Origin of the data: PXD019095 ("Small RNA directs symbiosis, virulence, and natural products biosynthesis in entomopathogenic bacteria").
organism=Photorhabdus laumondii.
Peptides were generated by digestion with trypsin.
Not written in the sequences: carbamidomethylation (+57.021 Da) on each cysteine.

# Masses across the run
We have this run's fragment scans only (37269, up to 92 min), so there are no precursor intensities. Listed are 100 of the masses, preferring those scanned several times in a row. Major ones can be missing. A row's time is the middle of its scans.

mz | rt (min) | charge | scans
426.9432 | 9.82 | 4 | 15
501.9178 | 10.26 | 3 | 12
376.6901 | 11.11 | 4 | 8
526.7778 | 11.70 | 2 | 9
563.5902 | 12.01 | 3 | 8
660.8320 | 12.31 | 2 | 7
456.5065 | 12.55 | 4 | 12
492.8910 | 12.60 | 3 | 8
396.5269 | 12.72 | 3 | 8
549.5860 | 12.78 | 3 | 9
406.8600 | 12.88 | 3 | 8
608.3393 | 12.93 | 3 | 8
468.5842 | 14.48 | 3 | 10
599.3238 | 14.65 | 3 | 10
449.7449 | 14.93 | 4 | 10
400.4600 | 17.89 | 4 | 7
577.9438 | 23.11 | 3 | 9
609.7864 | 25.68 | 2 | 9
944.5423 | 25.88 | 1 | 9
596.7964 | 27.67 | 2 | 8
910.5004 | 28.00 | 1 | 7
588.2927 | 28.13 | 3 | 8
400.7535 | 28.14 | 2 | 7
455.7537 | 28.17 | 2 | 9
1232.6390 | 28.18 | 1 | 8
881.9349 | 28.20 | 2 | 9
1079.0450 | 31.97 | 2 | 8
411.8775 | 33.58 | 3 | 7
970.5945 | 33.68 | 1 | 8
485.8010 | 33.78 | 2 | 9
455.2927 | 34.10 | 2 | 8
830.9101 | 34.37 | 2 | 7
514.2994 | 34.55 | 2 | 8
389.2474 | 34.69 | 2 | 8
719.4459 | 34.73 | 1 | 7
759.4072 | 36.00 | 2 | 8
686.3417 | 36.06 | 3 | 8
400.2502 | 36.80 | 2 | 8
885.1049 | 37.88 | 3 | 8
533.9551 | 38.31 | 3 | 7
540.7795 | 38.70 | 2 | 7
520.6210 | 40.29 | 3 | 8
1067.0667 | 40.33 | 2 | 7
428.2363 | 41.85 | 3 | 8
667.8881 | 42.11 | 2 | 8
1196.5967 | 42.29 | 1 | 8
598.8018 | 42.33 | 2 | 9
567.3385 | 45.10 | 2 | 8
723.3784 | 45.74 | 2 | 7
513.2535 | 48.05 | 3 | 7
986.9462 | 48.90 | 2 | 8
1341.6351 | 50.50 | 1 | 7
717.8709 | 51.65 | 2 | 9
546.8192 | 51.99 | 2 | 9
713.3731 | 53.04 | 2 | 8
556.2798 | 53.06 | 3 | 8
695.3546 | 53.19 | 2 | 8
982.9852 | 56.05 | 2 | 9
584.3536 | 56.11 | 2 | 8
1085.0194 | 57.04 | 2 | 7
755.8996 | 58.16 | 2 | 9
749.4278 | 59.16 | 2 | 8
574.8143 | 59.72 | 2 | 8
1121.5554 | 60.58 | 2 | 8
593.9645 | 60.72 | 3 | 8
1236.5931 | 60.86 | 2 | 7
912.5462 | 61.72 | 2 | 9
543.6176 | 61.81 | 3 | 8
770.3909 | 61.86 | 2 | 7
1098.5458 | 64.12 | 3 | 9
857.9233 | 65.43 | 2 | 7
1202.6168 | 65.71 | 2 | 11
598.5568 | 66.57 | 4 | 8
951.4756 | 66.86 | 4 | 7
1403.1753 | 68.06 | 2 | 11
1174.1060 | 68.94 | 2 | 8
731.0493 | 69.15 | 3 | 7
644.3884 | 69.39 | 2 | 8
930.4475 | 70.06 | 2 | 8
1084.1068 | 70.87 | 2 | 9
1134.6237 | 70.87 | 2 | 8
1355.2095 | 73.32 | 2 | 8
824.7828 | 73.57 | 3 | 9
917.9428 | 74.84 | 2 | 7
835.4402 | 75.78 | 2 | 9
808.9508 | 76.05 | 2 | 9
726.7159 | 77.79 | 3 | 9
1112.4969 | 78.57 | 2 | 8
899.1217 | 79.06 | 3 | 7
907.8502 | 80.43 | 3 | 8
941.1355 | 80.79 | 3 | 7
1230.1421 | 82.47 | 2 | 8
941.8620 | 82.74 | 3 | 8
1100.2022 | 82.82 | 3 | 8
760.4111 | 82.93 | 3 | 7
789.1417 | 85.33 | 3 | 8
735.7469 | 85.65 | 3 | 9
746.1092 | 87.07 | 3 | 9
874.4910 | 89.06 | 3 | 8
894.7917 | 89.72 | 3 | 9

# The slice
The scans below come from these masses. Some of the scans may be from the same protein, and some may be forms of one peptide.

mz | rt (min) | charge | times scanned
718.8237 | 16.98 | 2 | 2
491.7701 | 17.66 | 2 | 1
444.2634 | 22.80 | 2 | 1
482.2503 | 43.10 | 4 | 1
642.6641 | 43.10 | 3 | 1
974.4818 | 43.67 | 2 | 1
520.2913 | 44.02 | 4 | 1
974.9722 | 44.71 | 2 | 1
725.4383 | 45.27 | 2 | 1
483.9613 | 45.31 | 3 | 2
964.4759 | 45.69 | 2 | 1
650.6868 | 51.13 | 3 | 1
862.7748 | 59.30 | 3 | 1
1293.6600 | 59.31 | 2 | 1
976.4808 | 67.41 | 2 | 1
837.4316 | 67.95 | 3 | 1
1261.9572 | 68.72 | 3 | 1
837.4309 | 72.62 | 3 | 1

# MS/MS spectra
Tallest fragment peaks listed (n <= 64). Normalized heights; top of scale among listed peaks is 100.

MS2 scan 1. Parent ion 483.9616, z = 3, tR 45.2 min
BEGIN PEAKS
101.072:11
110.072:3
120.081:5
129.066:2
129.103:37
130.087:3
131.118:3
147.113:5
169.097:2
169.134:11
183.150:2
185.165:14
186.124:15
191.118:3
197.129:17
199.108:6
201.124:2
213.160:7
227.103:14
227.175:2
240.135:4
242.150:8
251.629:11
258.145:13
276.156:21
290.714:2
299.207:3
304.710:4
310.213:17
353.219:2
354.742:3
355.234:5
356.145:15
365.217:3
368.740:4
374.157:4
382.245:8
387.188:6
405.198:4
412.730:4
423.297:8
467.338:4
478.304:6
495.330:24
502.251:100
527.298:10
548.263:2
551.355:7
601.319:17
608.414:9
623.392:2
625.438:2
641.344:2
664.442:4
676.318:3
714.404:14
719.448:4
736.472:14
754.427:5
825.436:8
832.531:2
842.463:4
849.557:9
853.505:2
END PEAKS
Matched peaks:
101.072 Imm-Q
129.103 y(1)-H2O
130.087 y(1)-NH3
147.113 y(1)
169.097 b(2)-NH3
169.134 internal-PV-CO
185.165 internal-VI-CO
186.124 b(2)
197.129 internal-PV
199.108 internal-PE-CO
213.160 internal-VI
227.103 internal-PE
227.175 internal-IL
242.150 internal-LQ
251.629 y(4)++
258.145 y(2)-H2O
276.156 y(2)
304.710 b(6)++
310.213 internal-PVI
355.234 internal-ILQ
356.145 internal-PEE
365.217 b(4)-NH3
368.740 b(7)++
382.245 b(4)
387.188 y(3)-H2O
405.198 y(3)
412.730 y(7)-H2O++
423.297 internal-PVIL
467.338 a(5)
495.330 b(5)
502.251 y(4)
551.355 internal-PVILQ
601.319 y(5)
608.414 b(6)
664.442 internal-PVILQL
714.404 y(6)
719.448 b(7)-NH3
736.472 b(7)
825.436 y(7)-NH3
832.531 b(8)-NH3
842.463 y(7)
849.557 b(8)
Top hit: GKPVILQLVPEEK
Confidence in the match: 0.99

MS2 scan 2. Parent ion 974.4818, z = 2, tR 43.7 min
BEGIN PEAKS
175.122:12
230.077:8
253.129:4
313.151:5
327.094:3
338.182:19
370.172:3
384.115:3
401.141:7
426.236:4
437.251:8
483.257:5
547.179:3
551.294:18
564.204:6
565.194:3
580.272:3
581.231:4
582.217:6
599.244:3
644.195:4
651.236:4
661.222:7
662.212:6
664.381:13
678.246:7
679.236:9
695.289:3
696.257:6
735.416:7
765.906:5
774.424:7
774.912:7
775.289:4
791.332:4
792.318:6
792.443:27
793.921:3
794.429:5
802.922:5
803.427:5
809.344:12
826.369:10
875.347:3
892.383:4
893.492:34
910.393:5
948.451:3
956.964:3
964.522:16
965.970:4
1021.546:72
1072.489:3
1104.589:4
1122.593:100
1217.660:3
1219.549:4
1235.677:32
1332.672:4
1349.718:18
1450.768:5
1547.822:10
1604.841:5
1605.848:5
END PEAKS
Matched peaks:
175.122 y(1)
230.077 b(2)
313.151 internal-PTN
327.094 b(3)-NH3
338.182 y(2)
370.172 internal-NGPT
384.115 b(4)-NH3
401.141 b(4)
426.236 internal-PTNL
437.251 y(3)
551.294 y(4)
581.231 b(6)-H2O
582.217 b(6)-NH3
599.244 b(6)
664.381 y(5)
696.257 b(7)-NH3
735.416 y(6)
765.906 y(15)-NH3++
792.443 y(7)
793.921 y(16)-H2O++
794.429 y(16)-H2O++ M+1
802.922 y(16)++
803.427 y(16)++ M+1
809.344 b(8)-NH3
826.369 b(8)
893.492 y(8)
910.393 b(9)-NH3
964.522 y(9)
965.970 precursor-NH3++
1021.546 y(10)
1104.589 y(11)-H2O
1122.593 y(11)
1217.660 y(12)-H2O
1235.677 y(12)
1349.718 y(13)
1450.768 y(14)
1547.822 y(15)
1604.841 y(16)
1605.848 y(16) M+1
Top hit: DNNGPTNLTGATGALNVYR
Confidence in the match: 0.99

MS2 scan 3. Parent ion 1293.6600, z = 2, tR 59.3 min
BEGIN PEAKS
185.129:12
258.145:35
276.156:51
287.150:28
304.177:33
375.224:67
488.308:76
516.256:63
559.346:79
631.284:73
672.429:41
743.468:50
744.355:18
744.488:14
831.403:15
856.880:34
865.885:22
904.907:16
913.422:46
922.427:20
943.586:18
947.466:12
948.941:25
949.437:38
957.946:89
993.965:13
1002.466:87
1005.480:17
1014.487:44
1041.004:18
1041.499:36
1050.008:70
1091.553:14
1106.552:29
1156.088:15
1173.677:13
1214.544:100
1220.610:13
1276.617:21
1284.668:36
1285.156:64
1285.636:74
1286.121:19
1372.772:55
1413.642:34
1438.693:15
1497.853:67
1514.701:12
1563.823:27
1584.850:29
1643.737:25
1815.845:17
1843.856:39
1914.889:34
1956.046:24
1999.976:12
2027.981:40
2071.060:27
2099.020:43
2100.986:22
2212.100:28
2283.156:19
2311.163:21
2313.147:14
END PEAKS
Matched peaks:
185.129 internal-IA
258.145 y(2)-H2O
276.156 y(2)
287.150 b(2)-NH3
304.177 b(2)
375.224 y(3)
488.308 y(4)
516.256 b(4)
559.346 y(5)
631.284 b(5)
672.429 y(6)
743.468 y(7)
831.403 b(7)
856.880 b(16)-H2O++
865.885 b(16)++
913.422 b(17)-H2O++
922.427 b(17)++
943.586 y(9)
948.941 b(18)-H2O++
949.437 b(18)-NH3++
957.946 b(18)++
1002.466 b(9)
1005.480 b(19)-H2O++
1014.487 b(19)++
1041.004 b(20)-H2O++
1041.499 b(20)-NH3++
1050.008 b(20)++
1106.552 b(21)++
1156.088 b(22)++
1173.677 y(11)
1214.544 b(11)
1220.610 b(23)++
1284.668 precursor-H2O++
1285.156 precursor-NH3++
1285.636 precursor-NH3++ M+1
1286.121 precursor-NH3++ M+2
1372.772 y(13)
1413.642 b(13)
1514.701 b(14)
1584.850 y(15)
1643.737 b(15)
1815.845 a(17)
1843.856 b(17)
1914.889 b(18)
1956.046 y(19)
1999.976 a(19)
2027.981 b(19)
2071.060 y(20)
2099.020 b(20)
2212.100 b(21)
2283.156 y(22)
2311.163 b(22)
Top hit: FRPDDISGNPDAQTESIALALVEK
Confidence in the match: 0.99

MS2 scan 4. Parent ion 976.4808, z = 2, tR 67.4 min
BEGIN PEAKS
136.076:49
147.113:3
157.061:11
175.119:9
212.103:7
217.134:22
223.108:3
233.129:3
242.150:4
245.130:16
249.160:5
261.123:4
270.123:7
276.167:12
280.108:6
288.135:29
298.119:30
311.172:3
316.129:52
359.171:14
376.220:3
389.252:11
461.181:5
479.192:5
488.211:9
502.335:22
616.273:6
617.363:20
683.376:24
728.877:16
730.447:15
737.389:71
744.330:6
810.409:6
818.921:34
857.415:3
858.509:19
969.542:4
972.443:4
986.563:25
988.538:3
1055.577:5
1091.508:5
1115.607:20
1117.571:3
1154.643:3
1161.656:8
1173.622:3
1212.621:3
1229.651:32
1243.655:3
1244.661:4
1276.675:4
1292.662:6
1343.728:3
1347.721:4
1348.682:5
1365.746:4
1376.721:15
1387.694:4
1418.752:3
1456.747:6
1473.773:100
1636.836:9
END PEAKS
Matched peaks:
136.076 Imm-Y
175.119 y(1)
217.134 internal-PF-CO
233.129 internal-YP-CO
242.150 internal-QI
245.130 internal-PF
261.123 internal-YP
276.167 y(2)
288.135 a(2)
298.119 b(2)-H2O
316.129 b(2)
359.171 internal-PFN
389.252 y(3)
461.181 b(3)-H2O
479.192 b(3)
488.211 internal-PFNE
502.335 y(4)
616.273 internal-PFNEQ
617.363 y(5)
728.877 y(12)-NH3++
730.447 y(6)
737.389 y(12)++
744.330 internal-PFNEQQ
810.409 y(13)-NH3++
818.921 y(13)++
858.509 y(7)
969.542 y(8)-NH3
986.563 y(8)
1115.607 y(9)
1212.621 y(10)-NH3
1229.651 y(10)
1376.721 y(11)
1456.747 y(12)-NH3
1473.773 y(12)
1636.836 y(13)
Top hit: EWYPFNEQQIDLLTR
Confidence in the match: 0.99

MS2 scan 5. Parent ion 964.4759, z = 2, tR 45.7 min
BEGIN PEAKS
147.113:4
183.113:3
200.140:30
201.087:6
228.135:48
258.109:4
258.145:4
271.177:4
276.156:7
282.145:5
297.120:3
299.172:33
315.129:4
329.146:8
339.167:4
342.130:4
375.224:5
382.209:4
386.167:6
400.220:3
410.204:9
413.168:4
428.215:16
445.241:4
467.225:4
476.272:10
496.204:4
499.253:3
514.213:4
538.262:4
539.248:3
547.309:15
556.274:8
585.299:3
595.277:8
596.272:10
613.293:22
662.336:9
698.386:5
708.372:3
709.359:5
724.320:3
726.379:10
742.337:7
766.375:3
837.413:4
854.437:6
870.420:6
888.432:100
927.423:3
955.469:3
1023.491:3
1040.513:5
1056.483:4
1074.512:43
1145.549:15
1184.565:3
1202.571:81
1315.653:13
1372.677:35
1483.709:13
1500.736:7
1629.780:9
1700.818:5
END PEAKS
Matched peaks:
147.113 y(1)
200.140 a(2)
201.087 internal-AE
228.135 b(2)
258.109 internal-EQ
258.145 y(2)-H2O
271.177 a(3)
276.156 y(2)
282.145 b(3)-NH3
297.120 internal-EQG-H2O
299.172 b(3)
315.129 internal-EQG
329.146 internal-AEQ
342.130 internal-PED
375.224 y(3)
386.167 internal-AEQG
400.220 a(4)
410.204 b(4)-H2O
413.168 internal-PEDA
428.215 b(4)
476.272 y(4)
514.213 internal-PEDAT
538.262 b(5)-H2O
539.248 b(5)-NH3
547.309 y(5)
556.274 b(5)
585.299 a(6)
596.272 b(6)-NH3
613.293 b(6)
662.336 y(6)
698.386 a(7)
708.372 b(7)-H2O
709.359 b(7)-NH3
726.379 b(7)
766.375 b(8)-NH3
837.413 b(9)-NH3
854.437 b(9)
870.420 y(8)-H2O
888.432 y(8)
955.469 precursor-H2O++
1023.491 b(10)-NH3
1040.513 b(10)
1074.512 y(9)
1145.549 y(10)
1184.565 y(11)-H2O
1202.571 y(11)
1315.653 y(12)
1372.677 y(13)
1483.709 y(14)-NH3
1500.736 y(14)
1629.780 y(15)
1700.818 y(16)
Top hit: NLAEQGIGAWPEDATVEK
Confidence in the match: 0.99

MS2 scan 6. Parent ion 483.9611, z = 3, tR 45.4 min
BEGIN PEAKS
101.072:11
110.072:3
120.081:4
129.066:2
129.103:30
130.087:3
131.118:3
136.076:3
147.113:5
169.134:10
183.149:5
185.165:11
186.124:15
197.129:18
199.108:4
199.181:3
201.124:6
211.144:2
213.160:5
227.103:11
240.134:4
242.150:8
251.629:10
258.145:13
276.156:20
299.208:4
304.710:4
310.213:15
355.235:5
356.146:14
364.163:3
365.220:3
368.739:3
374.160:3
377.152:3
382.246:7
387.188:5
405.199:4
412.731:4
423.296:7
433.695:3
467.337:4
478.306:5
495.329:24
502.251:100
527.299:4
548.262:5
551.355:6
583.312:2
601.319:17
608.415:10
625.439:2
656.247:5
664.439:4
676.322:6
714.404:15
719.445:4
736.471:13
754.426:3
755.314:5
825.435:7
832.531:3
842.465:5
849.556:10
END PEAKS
The same precursor as scan 1 and at about the same time. The peaks in common include that scan's y(1), y(2), y(3), y(4), y(4)++, y(5), y(6) and y(7).
Matched peaks:
101.072 Imm-Q
129.103 y(1)-H2O
130.087 y(1)-NH3
147.113 y(1)
169.134 internal-PV-CO
185.165 internal-VI-CO
186.124 b(2)
197.129 internal-PV
199.108 internal-PE-CO
213.160 internal-VI
227.103 internal-PE
242.150 internal-LQ
251.629 y(4)++
258.145 y(2)-H2O
276.156 y(2)
304.710 b(6)++
310.213 internal-PVI
355.235 internal-ILQ
356.146 internal-PEE
365.220 b(4)-NH3
368.739 b(7)++
382.246 b(4)
387.188 y(3)-H2O
405.199 y(3)
412.731 y(7)-H2O++
423.296 internal-PVIL
467.337 a(5)
478.306 b(5)-NH3
495.329 b(5)
502.251 y(4)
551.355 internal-PVILQ
583.312 y(5)-H2O
601.319 y(5)
608.415 b(6)
664.439 internal-PVILQL
714.404 y(6)
719.445 b(7)-NH3
736.471 b(7)
825.435 y(7)-NH3
832.531 b(8)-NH3
842.465 y(7)
849.556 b(8)
Top hit: GKPVILQLVPEEK
Confidence in the match: 0.99

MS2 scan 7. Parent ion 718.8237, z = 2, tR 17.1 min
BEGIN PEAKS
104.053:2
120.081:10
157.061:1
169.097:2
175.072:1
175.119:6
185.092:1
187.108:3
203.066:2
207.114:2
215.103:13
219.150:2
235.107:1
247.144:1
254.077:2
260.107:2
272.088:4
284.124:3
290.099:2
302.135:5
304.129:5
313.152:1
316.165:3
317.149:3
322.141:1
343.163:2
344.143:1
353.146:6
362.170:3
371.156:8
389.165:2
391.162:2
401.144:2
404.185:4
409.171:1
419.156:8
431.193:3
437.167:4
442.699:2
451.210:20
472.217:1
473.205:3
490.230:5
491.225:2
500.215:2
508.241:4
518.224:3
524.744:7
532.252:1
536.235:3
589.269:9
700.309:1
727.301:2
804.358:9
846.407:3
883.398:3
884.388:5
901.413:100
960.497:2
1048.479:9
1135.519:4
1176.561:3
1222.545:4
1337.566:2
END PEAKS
Matched peaks:
120.081 Imm-F
157.061 internal-SS-H2O
175.072 internal-SS
175.119 y(1)
185.092 internal-PS
187.108 a(2)
203.066 internal-DS
207.114 internal-SF-CO
215.103 b(2)
235.107 internal-SF
272.088 internal-DSS-H2O
284.124 b(3)-H2O
290.099 internal-DSS
302.135 b(3)
304.129 internal-SSF-H2O
313.152 internal-PSQ
322.141 internal-SSF
371.156 b(4)-H2O
389.165 b(4)
404.185 y(3)
437.167 internal-DSSF
442.699 y(8)-NH3++
451.210 y(8)++
508.241 a(5)
518.224 b(5)-H2O
524.744 y(9)++
532.252 y(4)
536.235 b(5)
589.269 y(5)
804.358 y(7)
883.398 y(8)-H2O
884.388 y(8)-NH3
901.413 y(8)
1048.479 y(9)
1135.519 y(10)
1222.545 y(11)
1337.566 y(12)
Top hit: VDSSFPSQGQNDR
Confidence in the match: 0.99

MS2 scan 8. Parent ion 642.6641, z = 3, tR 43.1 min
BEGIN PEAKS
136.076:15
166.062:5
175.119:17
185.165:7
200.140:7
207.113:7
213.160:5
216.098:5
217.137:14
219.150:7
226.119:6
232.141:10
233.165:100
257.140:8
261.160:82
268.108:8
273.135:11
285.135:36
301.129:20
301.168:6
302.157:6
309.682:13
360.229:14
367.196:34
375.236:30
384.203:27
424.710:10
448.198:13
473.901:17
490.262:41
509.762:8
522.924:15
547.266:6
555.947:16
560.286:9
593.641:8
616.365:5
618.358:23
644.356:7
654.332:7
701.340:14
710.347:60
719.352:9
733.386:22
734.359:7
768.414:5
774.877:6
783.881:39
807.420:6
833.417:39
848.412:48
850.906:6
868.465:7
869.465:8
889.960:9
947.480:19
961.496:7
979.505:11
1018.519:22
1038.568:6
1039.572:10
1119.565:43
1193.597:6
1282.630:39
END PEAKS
Matched peaks:
136.076 Imm-Y
175.119 y(1)
185.165 internal-LV-CO
213.160 internal-LV
233.165 a(2)
257.140 internal-FH-CO
261.160 b(2)
273.135 internal-HY-CO
285.135 internal-FH
301.129 internal-HY
301.168 y(5)-NH3++
309.682 y(5)++
360.229 b(3)
367.196 y(6)++
375.236 y(3)
384.203 internal-VFH
424.710 y(7)++
448.198 internal-FHY
490.262 y(4)
509.762 y(9)++
522.924 y(13)+++
547.266 internal-VFHY
555.947 y(14)+++
560.286 y(10)++
593.641 y(15)+++
616.365 a(5)
618.358 y(5)
644.356 b(5)
701.340 y(12)-H2O++
710.347 y(12)++
733.386 y(6)
774.877 y(13)-H2O++
783.881 y(13)++
807.420 b(6)
833.417 y(14)++
848.412 y(7)
889.960 y(15)++
947.480 y(8)
961.496 b(8)-H2O
979.505 b(8)
1018.519 y(9)
1119.565 y(10)
1193.597 b(10)
1282.630 y(11)
Top hit: FLVFHYTAVDDKDSLR
Confidence in the match: 0.99

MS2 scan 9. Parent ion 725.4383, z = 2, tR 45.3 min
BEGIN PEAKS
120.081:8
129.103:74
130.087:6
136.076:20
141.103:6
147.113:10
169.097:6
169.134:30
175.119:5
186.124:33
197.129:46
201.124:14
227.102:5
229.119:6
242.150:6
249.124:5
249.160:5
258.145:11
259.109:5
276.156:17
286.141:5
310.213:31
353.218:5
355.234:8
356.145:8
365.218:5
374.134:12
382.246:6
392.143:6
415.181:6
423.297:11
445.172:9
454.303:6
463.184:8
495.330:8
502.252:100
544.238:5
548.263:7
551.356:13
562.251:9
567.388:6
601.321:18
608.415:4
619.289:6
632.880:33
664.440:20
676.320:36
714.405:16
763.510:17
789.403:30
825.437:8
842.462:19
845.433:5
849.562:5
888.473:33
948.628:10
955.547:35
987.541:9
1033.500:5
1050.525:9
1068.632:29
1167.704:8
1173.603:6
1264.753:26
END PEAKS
The same neutral mass as scan 6, in a different charge state and at about the same time. Recurring here: that scan's b(6), b(8), y(1), y(2), y(4), y(5), y(6) and y(7).
Matched peaks:
129.103 y(1)-H2O
130.087 y(1)-NH3
147.113 y(1)
169.097 b(2)-NH3
169.134 internal-PV-CO
186.124 b(2)
197.129 internal-PV
227.102 internal-PE
242.150 internal-LQ
258.145 y(2)-H2O
276.156 y(2)
310.213 internal-PVI
355.234 internal-ILQ
356.145 internal-PEE
365.218 b(4)-NH3
382.246 b(4)
423.297 internal-PVIL
454.303 internal-VILQ
495.330 b(5)
502.252 y(4)
551.356 internal-PVILQ
601.321 y(5)
608.415 b(6)
632.880 y(11)++
664.440 internal-PVILQL
714.405 y(6)
825.437 y(7)-NH3
842.462 y(7)
849.562 b(8)
948.628 b(9)
955.547 y(8)
1068.632 y(9)
1167.704 y(10)
1264.753 y(11)
Top hit: GKPVILQLVPEEK
Confidence in the match: 0.99

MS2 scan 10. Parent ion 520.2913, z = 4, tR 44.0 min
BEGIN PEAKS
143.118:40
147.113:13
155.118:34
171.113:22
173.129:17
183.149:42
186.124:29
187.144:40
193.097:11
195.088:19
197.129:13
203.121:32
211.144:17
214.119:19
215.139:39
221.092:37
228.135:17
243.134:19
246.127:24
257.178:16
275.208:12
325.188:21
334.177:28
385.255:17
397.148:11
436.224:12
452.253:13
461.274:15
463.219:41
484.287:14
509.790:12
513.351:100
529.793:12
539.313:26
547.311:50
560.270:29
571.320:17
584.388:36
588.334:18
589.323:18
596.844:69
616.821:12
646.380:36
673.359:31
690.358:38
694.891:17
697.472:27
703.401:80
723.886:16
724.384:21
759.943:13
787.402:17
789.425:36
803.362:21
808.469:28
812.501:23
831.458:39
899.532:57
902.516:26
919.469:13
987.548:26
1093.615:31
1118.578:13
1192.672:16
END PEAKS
Matched peaks:
143.118 internal-GI-CO
147.113 y(1)
171.113 internal-GI
183.149 internal-PI-CO
186.124 internal-NV-CO
193.097 a(2)
195.088 internal-GH
211.144 internal-PI
214.119 internal-NV
215.139 internal-IE-CO
221.092 b(2)
228.135 internal-IN
243.134 internal-IE
257.178 y(4)++
325.188 internal-PIN
334.177 b(3)
397.148 internal-GHSD
463.219 b(4)
509.790 y(9)-H2O++
513.351 y(4)
539.313 y(15)+++
547.311 y(10)++
560.270 b(5)
584.388 y(5)
588.334 y(11)-NH3++
596.844 y(11)++
646.380 y(12)++
673.359 b(6)
694.891 y(13)-NH3++
697.472 y(6)
703.401 y(13)++
759.943 y(14)++
787.402 b(7)
808.469 y(15)++
812.501 y(7)
899.532 y(8)
1093.615 y(10)
1192.672 y(11)
Top hit: YGIEPINVVGHSDIAPLRK
Confidence in the match: 0.99

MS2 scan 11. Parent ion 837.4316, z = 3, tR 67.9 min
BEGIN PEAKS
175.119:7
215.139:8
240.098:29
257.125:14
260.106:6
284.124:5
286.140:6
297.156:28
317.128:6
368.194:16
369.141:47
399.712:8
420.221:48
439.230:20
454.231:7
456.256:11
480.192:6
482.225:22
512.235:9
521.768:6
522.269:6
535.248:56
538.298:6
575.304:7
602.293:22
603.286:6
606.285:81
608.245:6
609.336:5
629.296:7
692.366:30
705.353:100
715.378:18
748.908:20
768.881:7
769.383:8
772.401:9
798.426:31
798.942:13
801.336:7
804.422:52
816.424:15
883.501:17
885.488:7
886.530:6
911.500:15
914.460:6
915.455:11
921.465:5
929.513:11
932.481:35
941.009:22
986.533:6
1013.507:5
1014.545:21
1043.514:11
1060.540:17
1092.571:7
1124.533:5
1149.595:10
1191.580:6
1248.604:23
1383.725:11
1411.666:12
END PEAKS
Matched peaks:
175.119 y(1)
215.139 internal-LT
257.125 internal-QQ
260.106 internal-MQ
286.140 internal-VAN[Deamidated]
297.156 internal-PAQ
317.128 internal-GMQ
368.194 internal-PAQA
420.221 y(4)
439.230 internal-PAQAA
480.192 internal-YGMQ
521.768 y(10)-H2O++
522.269 y(10)-H2O++ M+1
535.248 y(5)
538.298 b(6)
602.293 internal-PAQAAY
603.286 internal-PAQAAY M+1
606.285 y(6)
609.336 b(7)
705.353 y(7)
772.401 b(8)
804.422 y(8)
885.488 b(9)
915.455 y(9)-NH3
932.481 y(9)
986.533 b(10)
1013.507 y(19)-H2O++
1043.514 y(10)-NH3
1060.540 y(10)
1191.580 y(11)
1248.604 y(12)
1411.666 y(13)
Top hit: AVPAQAAYLTLYGMQQVVAN[Deamidated]GTSR
Confidence in the match: 0.99

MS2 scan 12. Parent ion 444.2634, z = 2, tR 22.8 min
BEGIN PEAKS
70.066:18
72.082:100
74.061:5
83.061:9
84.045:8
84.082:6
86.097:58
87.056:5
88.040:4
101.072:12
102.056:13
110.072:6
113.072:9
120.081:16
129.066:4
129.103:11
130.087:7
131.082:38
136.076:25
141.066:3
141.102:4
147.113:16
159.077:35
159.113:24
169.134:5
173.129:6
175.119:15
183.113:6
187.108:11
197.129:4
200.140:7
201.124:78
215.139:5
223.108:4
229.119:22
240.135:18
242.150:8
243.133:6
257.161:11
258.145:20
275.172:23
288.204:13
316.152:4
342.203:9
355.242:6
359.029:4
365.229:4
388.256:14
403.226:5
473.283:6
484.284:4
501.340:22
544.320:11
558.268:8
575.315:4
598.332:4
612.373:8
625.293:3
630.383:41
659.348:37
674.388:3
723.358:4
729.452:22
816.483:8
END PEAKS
Matched peaks:
72.082 Imm-V
84.045 Imm-E-H2O
84.082 Imm-K-NH3
86.097 Imm-L/I
101.072 Imm-Q
102.056 Imm-E
129.103 y(1)-H2O
130.087 y(1)-NH3
131.082 a(2)
141.066 b(2)-H2O
147.113 y(1)
159.077 b(2)
159.113 internal-SV-CO
187.108 internal-SV
201.124 internal-VE-CO
215.139 internal-EL-CO
229.119 internal-VE
240.135 b(3)-H2O
242.150 internal-IQ
243.133 internal-EL
257.161 y(2)-H2O
258.145 b(3)
275.172 y(2)
316.152 internal-SVE
342.203 internal-VEL
365.229 y(6)++
388.256 y(3)
501.340 y(4)
612.373 y(5)-H2O
630.383 y(5)
729.452 y(6)
816.483 y(7)
Top hit: ASVELIQK
Confidence in the match: 0.99
Probably mixed in: RVVENESLDLR/3 at m/z 443.91, with y(1) 175.119, y(2) 288.204, b(3) 355.242, y(3) 403.226, b(4) 484.284, b(5) 598.332

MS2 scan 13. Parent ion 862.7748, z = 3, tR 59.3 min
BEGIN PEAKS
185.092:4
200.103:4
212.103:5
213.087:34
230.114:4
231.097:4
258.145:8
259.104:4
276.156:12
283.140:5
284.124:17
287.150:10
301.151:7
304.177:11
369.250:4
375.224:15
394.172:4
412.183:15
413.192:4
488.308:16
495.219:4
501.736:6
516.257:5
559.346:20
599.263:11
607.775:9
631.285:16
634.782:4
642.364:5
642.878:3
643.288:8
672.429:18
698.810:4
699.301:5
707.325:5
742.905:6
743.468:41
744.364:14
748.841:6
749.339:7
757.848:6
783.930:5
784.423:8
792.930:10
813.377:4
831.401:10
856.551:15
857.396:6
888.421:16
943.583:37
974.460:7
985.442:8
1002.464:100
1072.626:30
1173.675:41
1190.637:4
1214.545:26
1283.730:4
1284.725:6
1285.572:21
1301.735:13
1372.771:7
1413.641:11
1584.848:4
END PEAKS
Same neutral mass as scan 3, in a different charge state and at about the same time. Shared peaks include scan 3's y(4), y(5), y(6), y(7), y(9), y(11), y(13) and y(15).
Matched peaks:
185.092 internal-PD-CO
200.103 internal-AQ
212.103 internal-NP
213.087 internal-PD
230.114 internal-QT
231.097 internal-TE
258.145 y(2)-H2O
259.104 internal-SGN
276.156 y(2)
283.140 internal-AQT-H2O
284.124 internal-PDA
287.150 b(2)-NH3
301.151 internal-AQT
304.177 b(2)
369.250 internal-IALA
375.224 y(3)
412.183 internal-PDAQ
413.192 internal-PDAQ M+1
488.308 y(4)
501.736 b(9)++
516.257 b(4)
559.346 y(5)
599.263 b(11)-NH3++
607.775 b(11)++
631.285 b(5)
634.782 b(12)-NH3++
642.364 y(12)-H2O++
672.429 y(6)
698.810 b(13)-NH3++
699.301 b(13)-NH3++ M+1
707.325 b(13)++
743.468 y(7)
744.364 b(6)
748.841 b(14)-H2O++
749.339 b(14)-NH3++
757.848 b(14)++
783.930 y(15)-H2O++
784.423 y(15)-H2O++ M+1
792.930 y(15)++
831.401 b(7)
856.551 y(8)
888.421 b(8)
943.583 y(9)
974.460 a(9)
985.442 b(9)-NH3
1002.464 b(9)
1072.626 y(10)
1173.675 y(11)
1214.545 b(11)
1283.730 y(12)-H2O
1285.572 b(12)
1301.735 y(12)
1372.771 y(13)
1413.641 b(13)
1584.848 y(15)
Top hit: FRPDDISGNPDAQTESIALALVEK
Confidence in the match: 0.99

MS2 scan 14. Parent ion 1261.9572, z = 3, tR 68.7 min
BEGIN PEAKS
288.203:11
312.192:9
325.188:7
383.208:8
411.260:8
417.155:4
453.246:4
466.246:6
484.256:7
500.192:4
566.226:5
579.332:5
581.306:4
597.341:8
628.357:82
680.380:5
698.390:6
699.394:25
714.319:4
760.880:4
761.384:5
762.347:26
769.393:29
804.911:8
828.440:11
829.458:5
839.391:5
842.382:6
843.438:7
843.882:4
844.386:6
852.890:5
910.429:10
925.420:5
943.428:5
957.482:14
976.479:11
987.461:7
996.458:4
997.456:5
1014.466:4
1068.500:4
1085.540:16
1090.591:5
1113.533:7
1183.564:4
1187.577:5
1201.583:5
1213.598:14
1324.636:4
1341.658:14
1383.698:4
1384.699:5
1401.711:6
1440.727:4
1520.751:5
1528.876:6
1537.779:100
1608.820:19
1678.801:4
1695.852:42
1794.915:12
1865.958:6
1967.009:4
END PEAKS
Matched peaks:
288.203 y(2)
312.192 b(3)
325.188 internal-PVQ
383.208 internal-PVW
411.260 b(4)
417.155 internal-CQQ
453.246 internal-PVQQ
484.256 internal-PVWT
566.226 internal-WTYD
579.332 b(5)-H2O
581.306 internal-PVQQQ
597.341 b(5)
628.357 y(5)
680.380 b(6)-H2O
698.390 b(6)
699.394 y(6)
714.319 internal-PQSLCQ
760.880 y(13)-NH3++
761.384 y(13)-NH3++ M+1
762.347 internal-PVWTYD
769.393 y(13)++
804.911 y(14)++
828.440 y(7)
843.438 b(7)-H2O
957.482 y(8)
976.479 b(8)
1085.540 y(9)
1201.583 b(10)
1213.598 y(10)
1324.636 y(11)-NH3
1341.658 y(11)
1383.698 b(12)-H2O
1384.699 b(12)-H2O M+1
1401.711 b(12)
1440.727 y(12)
1520.751 y(13)-NH3
1537.779 y(13)
1608.820 y(14)
1695.852 y(15)
1794.915 y(16)
1865.958 y(17)
1967.009 y(18)
Top hit: TLPVWTYDPQSLCQQTAVSAPVQQQEEAPGWLR
Confidence in the match: 0.99

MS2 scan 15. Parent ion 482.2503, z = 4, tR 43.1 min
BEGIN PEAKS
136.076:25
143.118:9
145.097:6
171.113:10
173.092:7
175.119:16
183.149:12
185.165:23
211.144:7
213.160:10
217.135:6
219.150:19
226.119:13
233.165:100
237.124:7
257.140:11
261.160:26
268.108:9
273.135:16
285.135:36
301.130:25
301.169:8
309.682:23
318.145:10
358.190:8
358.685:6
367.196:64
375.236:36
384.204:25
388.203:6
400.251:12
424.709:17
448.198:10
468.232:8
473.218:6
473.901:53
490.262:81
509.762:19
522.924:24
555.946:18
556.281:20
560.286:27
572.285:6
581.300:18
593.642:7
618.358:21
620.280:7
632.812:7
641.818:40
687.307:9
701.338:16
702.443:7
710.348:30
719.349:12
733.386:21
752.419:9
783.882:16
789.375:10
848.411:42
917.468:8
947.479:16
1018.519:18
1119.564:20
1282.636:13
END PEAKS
Same neutral mass as scan 8, at another charge and at about the same time. The peaks in common include that scan's y(10), y(10)++, y(11), y(12)++, y(13)++, y(13)+++, y(14)+++ and y(15)+++.
Matched peaks:
136.076 Imm-Y
143.118 internal-AV-CO
145.097 internal-TA-CO
171.113 internal-AV
173.092 internal-TA
175.119 y(1)
185.165 internal-LV-CO
213.160 internal-LV
233.165 a(2)
237.124 y(4)-NH3++
257.140 internal-FH-CO
261.160 b(2)
273.135 internal-HY-CO
285.135 internal-FH
301.130 internal-HY
301.169 y(5)-NH3++
309.682 y(5)++
358.190 y(6)-H2O++
358.685 y(6)-NH3++
367.196 y(6)++
375.236 y(3)
384.204 internal-VFH
424.709 y(7)++
448.198 internal-FHY
473.218 internal-HYTA
473.901 y(12)+++
490.262 y(4)
509.762 y(9)++
522.924 y(13)+++
555.946 y(14)+++
556.281 y(14)+++ M+1
560.286 y(10)++
593.642 y(15)+++
618.358 y(5)
632.812 y(11)-H2O++
641.818 y(11)++
701.338 y(12)-H2O++
710.348 y(12)++
733.386 y(6)
783.882 y(13)++
848.411 y(7)
947.479 y(8)
1018.519 y(9)
1119.564 y(10)
1282.636 y(11)
Top hit: FLVFHYTAVDDKDSLR
Confidence in the match: 0.99

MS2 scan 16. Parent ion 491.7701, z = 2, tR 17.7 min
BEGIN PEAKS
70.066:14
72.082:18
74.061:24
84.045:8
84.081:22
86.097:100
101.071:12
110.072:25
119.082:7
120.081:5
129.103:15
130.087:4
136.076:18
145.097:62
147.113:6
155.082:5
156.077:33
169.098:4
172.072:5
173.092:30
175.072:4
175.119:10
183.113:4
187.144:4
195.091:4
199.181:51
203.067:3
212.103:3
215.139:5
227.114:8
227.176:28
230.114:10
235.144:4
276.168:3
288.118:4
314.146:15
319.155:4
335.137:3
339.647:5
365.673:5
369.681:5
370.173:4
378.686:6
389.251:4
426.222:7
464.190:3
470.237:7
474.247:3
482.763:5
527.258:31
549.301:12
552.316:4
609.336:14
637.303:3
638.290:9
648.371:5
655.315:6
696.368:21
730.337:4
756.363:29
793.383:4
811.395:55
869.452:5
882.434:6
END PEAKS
Matched peaks:
72.082 Imm-V
74.061 Imm-T
84.045 Imm-Q-NH3
86.097 Imm-L/I
101.071 Imm-Q
110.072 Imm-H
156.077 y(1)
187.144 internal-LT-CO
199.181 a(2)
212.103 internal-TQ-H2O
215.139 internal-LT
227.114 y(2)
227.176 b(2)
230.114 internal-TQ
314.146 y(3)
319.155 y(7)-H2O++
369.681 y(8)-H2O++
370.173 y(8)-NH3++
378.686 y(8)++
426.222 y(9)-H2O++
470.237 y(5)
482.763 precursor-H2O++
527.258 y(6)
552.316 b(6)-H2O
637.303 y(7)-H2O
638.290 y(7)-NH3
655.315 y(7)
756.363 y(8)
869.452 y(9)
Top hit: ILTQGGVSAH
Confidence in the match: 0.99

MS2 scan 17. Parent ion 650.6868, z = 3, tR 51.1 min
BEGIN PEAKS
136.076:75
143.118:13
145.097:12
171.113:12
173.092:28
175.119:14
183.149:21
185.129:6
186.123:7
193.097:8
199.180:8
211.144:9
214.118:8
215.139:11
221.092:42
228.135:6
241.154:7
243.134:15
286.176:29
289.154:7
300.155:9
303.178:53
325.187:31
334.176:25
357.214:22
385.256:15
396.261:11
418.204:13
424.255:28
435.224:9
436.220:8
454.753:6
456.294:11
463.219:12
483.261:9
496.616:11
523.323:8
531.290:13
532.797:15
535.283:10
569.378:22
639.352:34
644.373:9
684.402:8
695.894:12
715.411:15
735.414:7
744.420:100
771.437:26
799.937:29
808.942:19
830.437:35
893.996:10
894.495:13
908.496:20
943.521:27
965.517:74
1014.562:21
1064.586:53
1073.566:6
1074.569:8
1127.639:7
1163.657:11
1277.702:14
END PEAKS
Compared with scan 10, the neutral mass is about 128.10 Da lighter. Shared peaks include that scan's b(2), b(3) and b(4). Shifted by that mass: that scan's y(4) to 385.256 (y(3) here), y(5) to 456.294 (y(4) here), y(6) to 569.378 (y(5) here), y(7) to 684.402 (y(6) here), y(8) to 771.437 (y(7) here).
Matched peaks:
136.076 Imm-Y
143.118 internal-GI-CO
171.113 internal-GI
175.119 y(1)
183.149 internal-PI-CO
185.129 internal-IA
186.123 internal-NV-CO
193.097 a(2)
211.144 internal-PI
214.118 internal-NV
215.139 internal-IE-CO
221.092 b(2)
228.135 internal-IN
243.134 internal-IE
300.155 internal-GIE
325.187 internal-PIN
334.176 b(3)
385.256 y(3)
424.255 internal-PINV
435.224 a(4)
454.753 y(8)++
456.294 y(4)
463.219 b(4)
483.261 y(9)++
523.323 internal-PINVV
532.797 y(10)++
569.378 y(5)
639.352 y(12)++
684.402 y(6)
695.894 y(13)++
735.414 y(14)-H2O++
744.420 y(14)++
771.437 y(7)
799.937 y(15)-H2O++
808.942 y(15)++
893.996 y(17)++
894.495 y(17)++ M+1
908.496 y(8)
965.517 y(9)
1064.586 y(10)
1163.657 y(11)
1277.702 y(12)
Top hit: YGIEPINVVGHSDIAPLR
Confidence in the match: 0.99

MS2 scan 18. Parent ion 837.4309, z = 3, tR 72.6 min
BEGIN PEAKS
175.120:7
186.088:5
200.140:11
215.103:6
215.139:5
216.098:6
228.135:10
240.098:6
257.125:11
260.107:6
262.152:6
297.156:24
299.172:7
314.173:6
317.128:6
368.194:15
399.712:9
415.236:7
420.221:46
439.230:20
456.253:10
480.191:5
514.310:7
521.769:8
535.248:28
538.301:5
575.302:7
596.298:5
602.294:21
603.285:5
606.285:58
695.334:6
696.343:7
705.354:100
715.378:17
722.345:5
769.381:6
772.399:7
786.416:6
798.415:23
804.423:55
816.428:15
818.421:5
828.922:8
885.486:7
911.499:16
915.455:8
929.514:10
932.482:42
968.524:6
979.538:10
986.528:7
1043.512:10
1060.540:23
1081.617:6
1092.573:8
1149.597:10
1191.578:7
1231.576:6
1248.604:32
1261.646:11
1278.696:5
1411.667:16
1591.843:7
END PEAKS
Same precursor as scan 11, but 5 min later. Recurring here: that scan's y(6), y(7), y(8), y(9), y(10), y(11), y(12) and y(13).
Matched peaks:
175.120 y(1)
200.140 internal-QV-CO
215.139 internal-LT
228.135 internal-QV
257.125 internal-QQ
260.107 internal-MQ
262.152 y(2)
297.156 internal-PAQ
317.128 internal-GMQ
368.194 internal-PAQA
420.221 y(4)
439.230 internal-PAQAA
480.191 internal-YGMQ
521.769 y(10)-H2O++
535.248 y(5)
538.301 b(6)
596.298 y(11)++
602.294 internal-PAQAAY
606.285 y(6)
705.354 y(7)
772.399 b(8)
786.416 y(8)-H2O
804.423 y(8)
885.486 b(9)
915.455 y(9)-NH3
932.482 y(9)
968.524 b(10)-H2O
986.528 b(10)
1043.512 y(10)-NH3
1060.540 y(10)
1191.578 y(11)
1231.576 y(12)-NH3
1248.604 y(12)
1411.667 y(13)
Top hit: AVPAQAAYLTLYGMQQVVAN[Deamidated]GTSR
Confidence in the match: 0.99

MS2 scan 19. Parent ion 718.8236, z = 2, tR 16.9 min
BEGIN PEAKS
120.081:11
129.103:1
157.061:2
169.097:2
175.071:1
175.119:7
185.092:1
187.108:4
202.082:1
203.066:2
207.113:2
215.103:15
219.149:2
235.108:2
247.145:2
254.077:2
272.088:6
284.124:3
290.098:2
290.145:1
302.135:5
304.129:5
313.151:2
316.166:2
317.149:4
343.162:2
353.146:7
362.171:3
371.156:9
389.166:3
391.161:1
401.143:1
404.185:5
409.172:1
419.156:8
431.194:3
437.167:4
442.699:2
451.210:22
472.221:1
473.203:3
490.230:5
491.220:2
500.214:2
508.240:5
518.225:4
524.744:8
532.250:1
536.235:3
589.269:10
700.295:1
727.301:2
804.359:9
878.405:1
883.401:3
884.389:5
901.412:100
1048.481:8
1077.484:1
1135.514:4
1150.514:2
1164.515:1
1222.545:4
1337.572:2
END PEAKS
Same precursor as scan 7 and at about the same time. The peaks in common include scan 7's y(7), y(8), y(8)++, y(9), y(9)++, y(10), y(11) and y(12).
Matched peaks:
120.081 Imm-F
157.061 internal-SS-H2O
175.071 internal-SS
175.119 y(1)
185.092 internal-PS
187.108 a(2)
203.066 internal-DS
207.113 internal-SF-CO
215.103 b(2)
235.108 internal-SF
272.088 internal-DSS-H2O
284.124 b(3)-H2O
290.098 internal-DSS
290.145 y(2)
302.135 b(3)
313.151 internal-PSQ
371.156 b(4)-H2O
389.166 b(4)
404.185 y(3)
437.167 internal-DSSF
442.699 y(8)-NH3++
451.210 y(8)++
508.240 a(5)
518.225 b(5)-H2O
524.744 y(9)++
532.250 y(4)
536.235 b(5)
589.269 y(5)
700.295 y(6)-NH3
804.359 y(7)
883.401 y(8)-H2O
884.389 y(8)-NH3
901.412 y(8)
1048.481 y(9)
1135.514 y(10)
1222.545 y(11)
1337.572 y(12)
Top hit: VDSSFPSQGQNDR
Confidence in the match: 0.99

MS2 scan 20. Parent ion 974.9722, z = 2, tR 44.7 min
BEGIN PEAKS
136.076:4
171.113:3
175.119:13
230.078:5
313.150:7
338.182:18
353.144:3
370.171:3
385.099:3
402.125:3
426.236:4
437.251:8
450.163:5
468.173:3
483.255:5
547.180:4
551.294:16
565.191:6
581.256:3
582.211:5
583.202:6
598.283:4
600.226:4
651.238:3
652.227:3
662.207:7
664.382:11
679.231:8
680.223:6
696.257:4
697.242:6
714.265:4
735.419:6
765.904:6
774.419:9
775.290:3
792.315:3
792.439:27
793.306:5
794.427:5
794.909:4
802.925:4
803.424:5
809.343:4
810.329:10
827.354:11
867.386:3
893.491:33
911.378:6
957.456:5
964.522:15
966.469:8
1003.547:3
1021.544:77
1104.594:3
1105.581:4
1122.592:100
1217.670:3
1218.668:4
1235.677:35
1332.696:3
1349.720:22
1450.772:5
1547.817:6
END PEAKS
Compared with scan 2, this peptide measures about 0.98 Da heavier. Recurring here: scan 2's y(9), y(10), y(11), y(12), y(13), y(14), y(15) and y(16)++. Moved by the same mass: that scan's b(4) to 402.125, b(6) to 600.226, b(8) to 827.354.
Matched peaks:
136.076 Imm-Y
175.119 y(1)
230.078 b(2)
313.150 internal-PTN
338.182 y(2)
370.171 internal-GPTN
385.099 b(4)-NH3
402.125 b(4)
426.236 internal-PTNL
437.251 y(3)
551.294 y(4)
582.211 b(6)-H2O
583.202 b(6)-NH3
600.226 b(6)
664.382 y(5)
696.257 b(7)-H2O
697.242 b(7)-NH3
714.265 b(7)
735.419 y(6)
765.904 y(15)-NH3++
774.419 y(15)++
792.439 y(7)
802.925 y(16)++
803.424 y(16)++ M+1
809.343 b(8)-H2O
810.329 b(8)-NH3
827.354 b(8)
893.491 y(8)
911.378 b(9)-NH3
964.522 y(9)
966.469 precursor-NH3++
1021.544 y(10)
1122.592 y(11)
1217.670 y(12)-H2O
1218.668 y(12)-H2O M+1
1235.677 y(12)
1332.696 y(13)-NH3
1349.720 y(13)
1450.772 y(14)
1547.817 y(15)
Top hit: DNN[Deamidated]GPTNLTGATGALNVYR
Confidence in the match: 0.95

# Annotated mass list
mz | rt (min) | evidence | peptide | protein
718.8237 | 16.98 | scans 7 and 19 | VDSSFPSQGQNDR | N-acetylmuramoyl-L-alanine amidase (A0A6L9JLF2)
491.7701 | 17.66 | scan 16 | ILTQGGVSAH | N-acetylmuramoyl-L-alanine amidase (A0A6L9JLF2)
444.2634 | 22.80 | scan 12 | ASVELIQK | N-acetylmuramoyl-L-alanine amidase (A0A6L9JLF2)
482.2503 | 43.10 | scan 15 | FLVFHYTAVDDKDSLR | N-acetylmuramoyl-L-alanine amidase (A0A6L9JLF2)
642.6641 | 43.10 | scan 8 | FLVFHYTAVDDKDSLR | N-acetylmuramoyl-L-alanine amidase (A0A6L9JLF2)
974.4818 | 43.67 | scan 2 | DNNGPTNLTGATGALNVYR | mrcB
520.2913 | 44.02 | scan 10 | YGIEPINVVGHSDIAPLRK | N-acetylmuramoyl-L-alanine amidase (A0A6L9JLF2)
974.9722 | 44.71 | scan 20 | DNN[Deamidated]GPTNLTGATGALNVYR | mrcB
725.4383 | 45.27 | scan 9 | GKPVILQLVPEEK | N-acetylmuramoyl-L-alanine amidase (A0A6L9JLF2)
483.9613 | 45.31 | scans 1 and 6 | GKPVILQLVPEEK | N-acetylmuramoyl-L-alanine amidase (A0A6L9JLF2)
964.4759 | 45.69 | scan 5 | NLAEQGIGAWPEDATVEK | N-acetylmuramoyl-L-alanine amidase (A0A6L9JLF2)
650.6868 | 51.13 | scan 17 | YGIEPINVVGHSDIAPLR | N-acetylmuramoyl-L-alanine amidase (A0A6L9JLF2)
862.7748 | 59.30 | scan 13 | FRPDDISGNPDAQTESIALALVEK | N-acetylmuramoyl-L-alanine amidase (A0A6L9JLF2)
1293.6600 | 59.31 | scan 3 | FRPDDISGNPDAQTESIALALVEK | N-acetylmuramoyl-L-alanine amidase (A0A6L9JLF2)
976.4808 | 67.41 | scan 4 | EWYPFNEQQIDLLTR | N-acetylmuramoyl-L-alanine amidase (A0A6L9JLF2)
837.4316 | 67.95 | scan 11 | AVPAQAAYLTLYGMQQVVAN[Deamidated]GTSR | mrcB
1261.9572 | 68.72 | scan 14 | TLPVWTYDPQSLCQQTAVSAPVQQQEEAPGWLR | mrcB
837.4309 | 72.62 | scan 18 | AVPAQAAYLTLYGMQQVVAN[Deamidated]GTSR | mrcB

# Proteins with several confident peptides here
- Scans 1, 3, 4, 5, 6, 7, 8, 9, 10, 12, 13, 15, 16, 17 and 19: 10 peptides of N-acetylmuramoyl-L-alanine amidase (GPY51_01325, A0A6L9JLF2). These scans cover residues 27-39, 42-67, 79-91, 129-143, 152-170, 181-198, 209-216 and 246-269 of its 272 residues.
- Scans 2, 11, 14, 18 and 20: 3 peptides of Penicillin-binding protein 1B (mrcB, A0A6L9JU33). These scans cover residues 659-682, 724-742 and 781-813 of its 818 residues.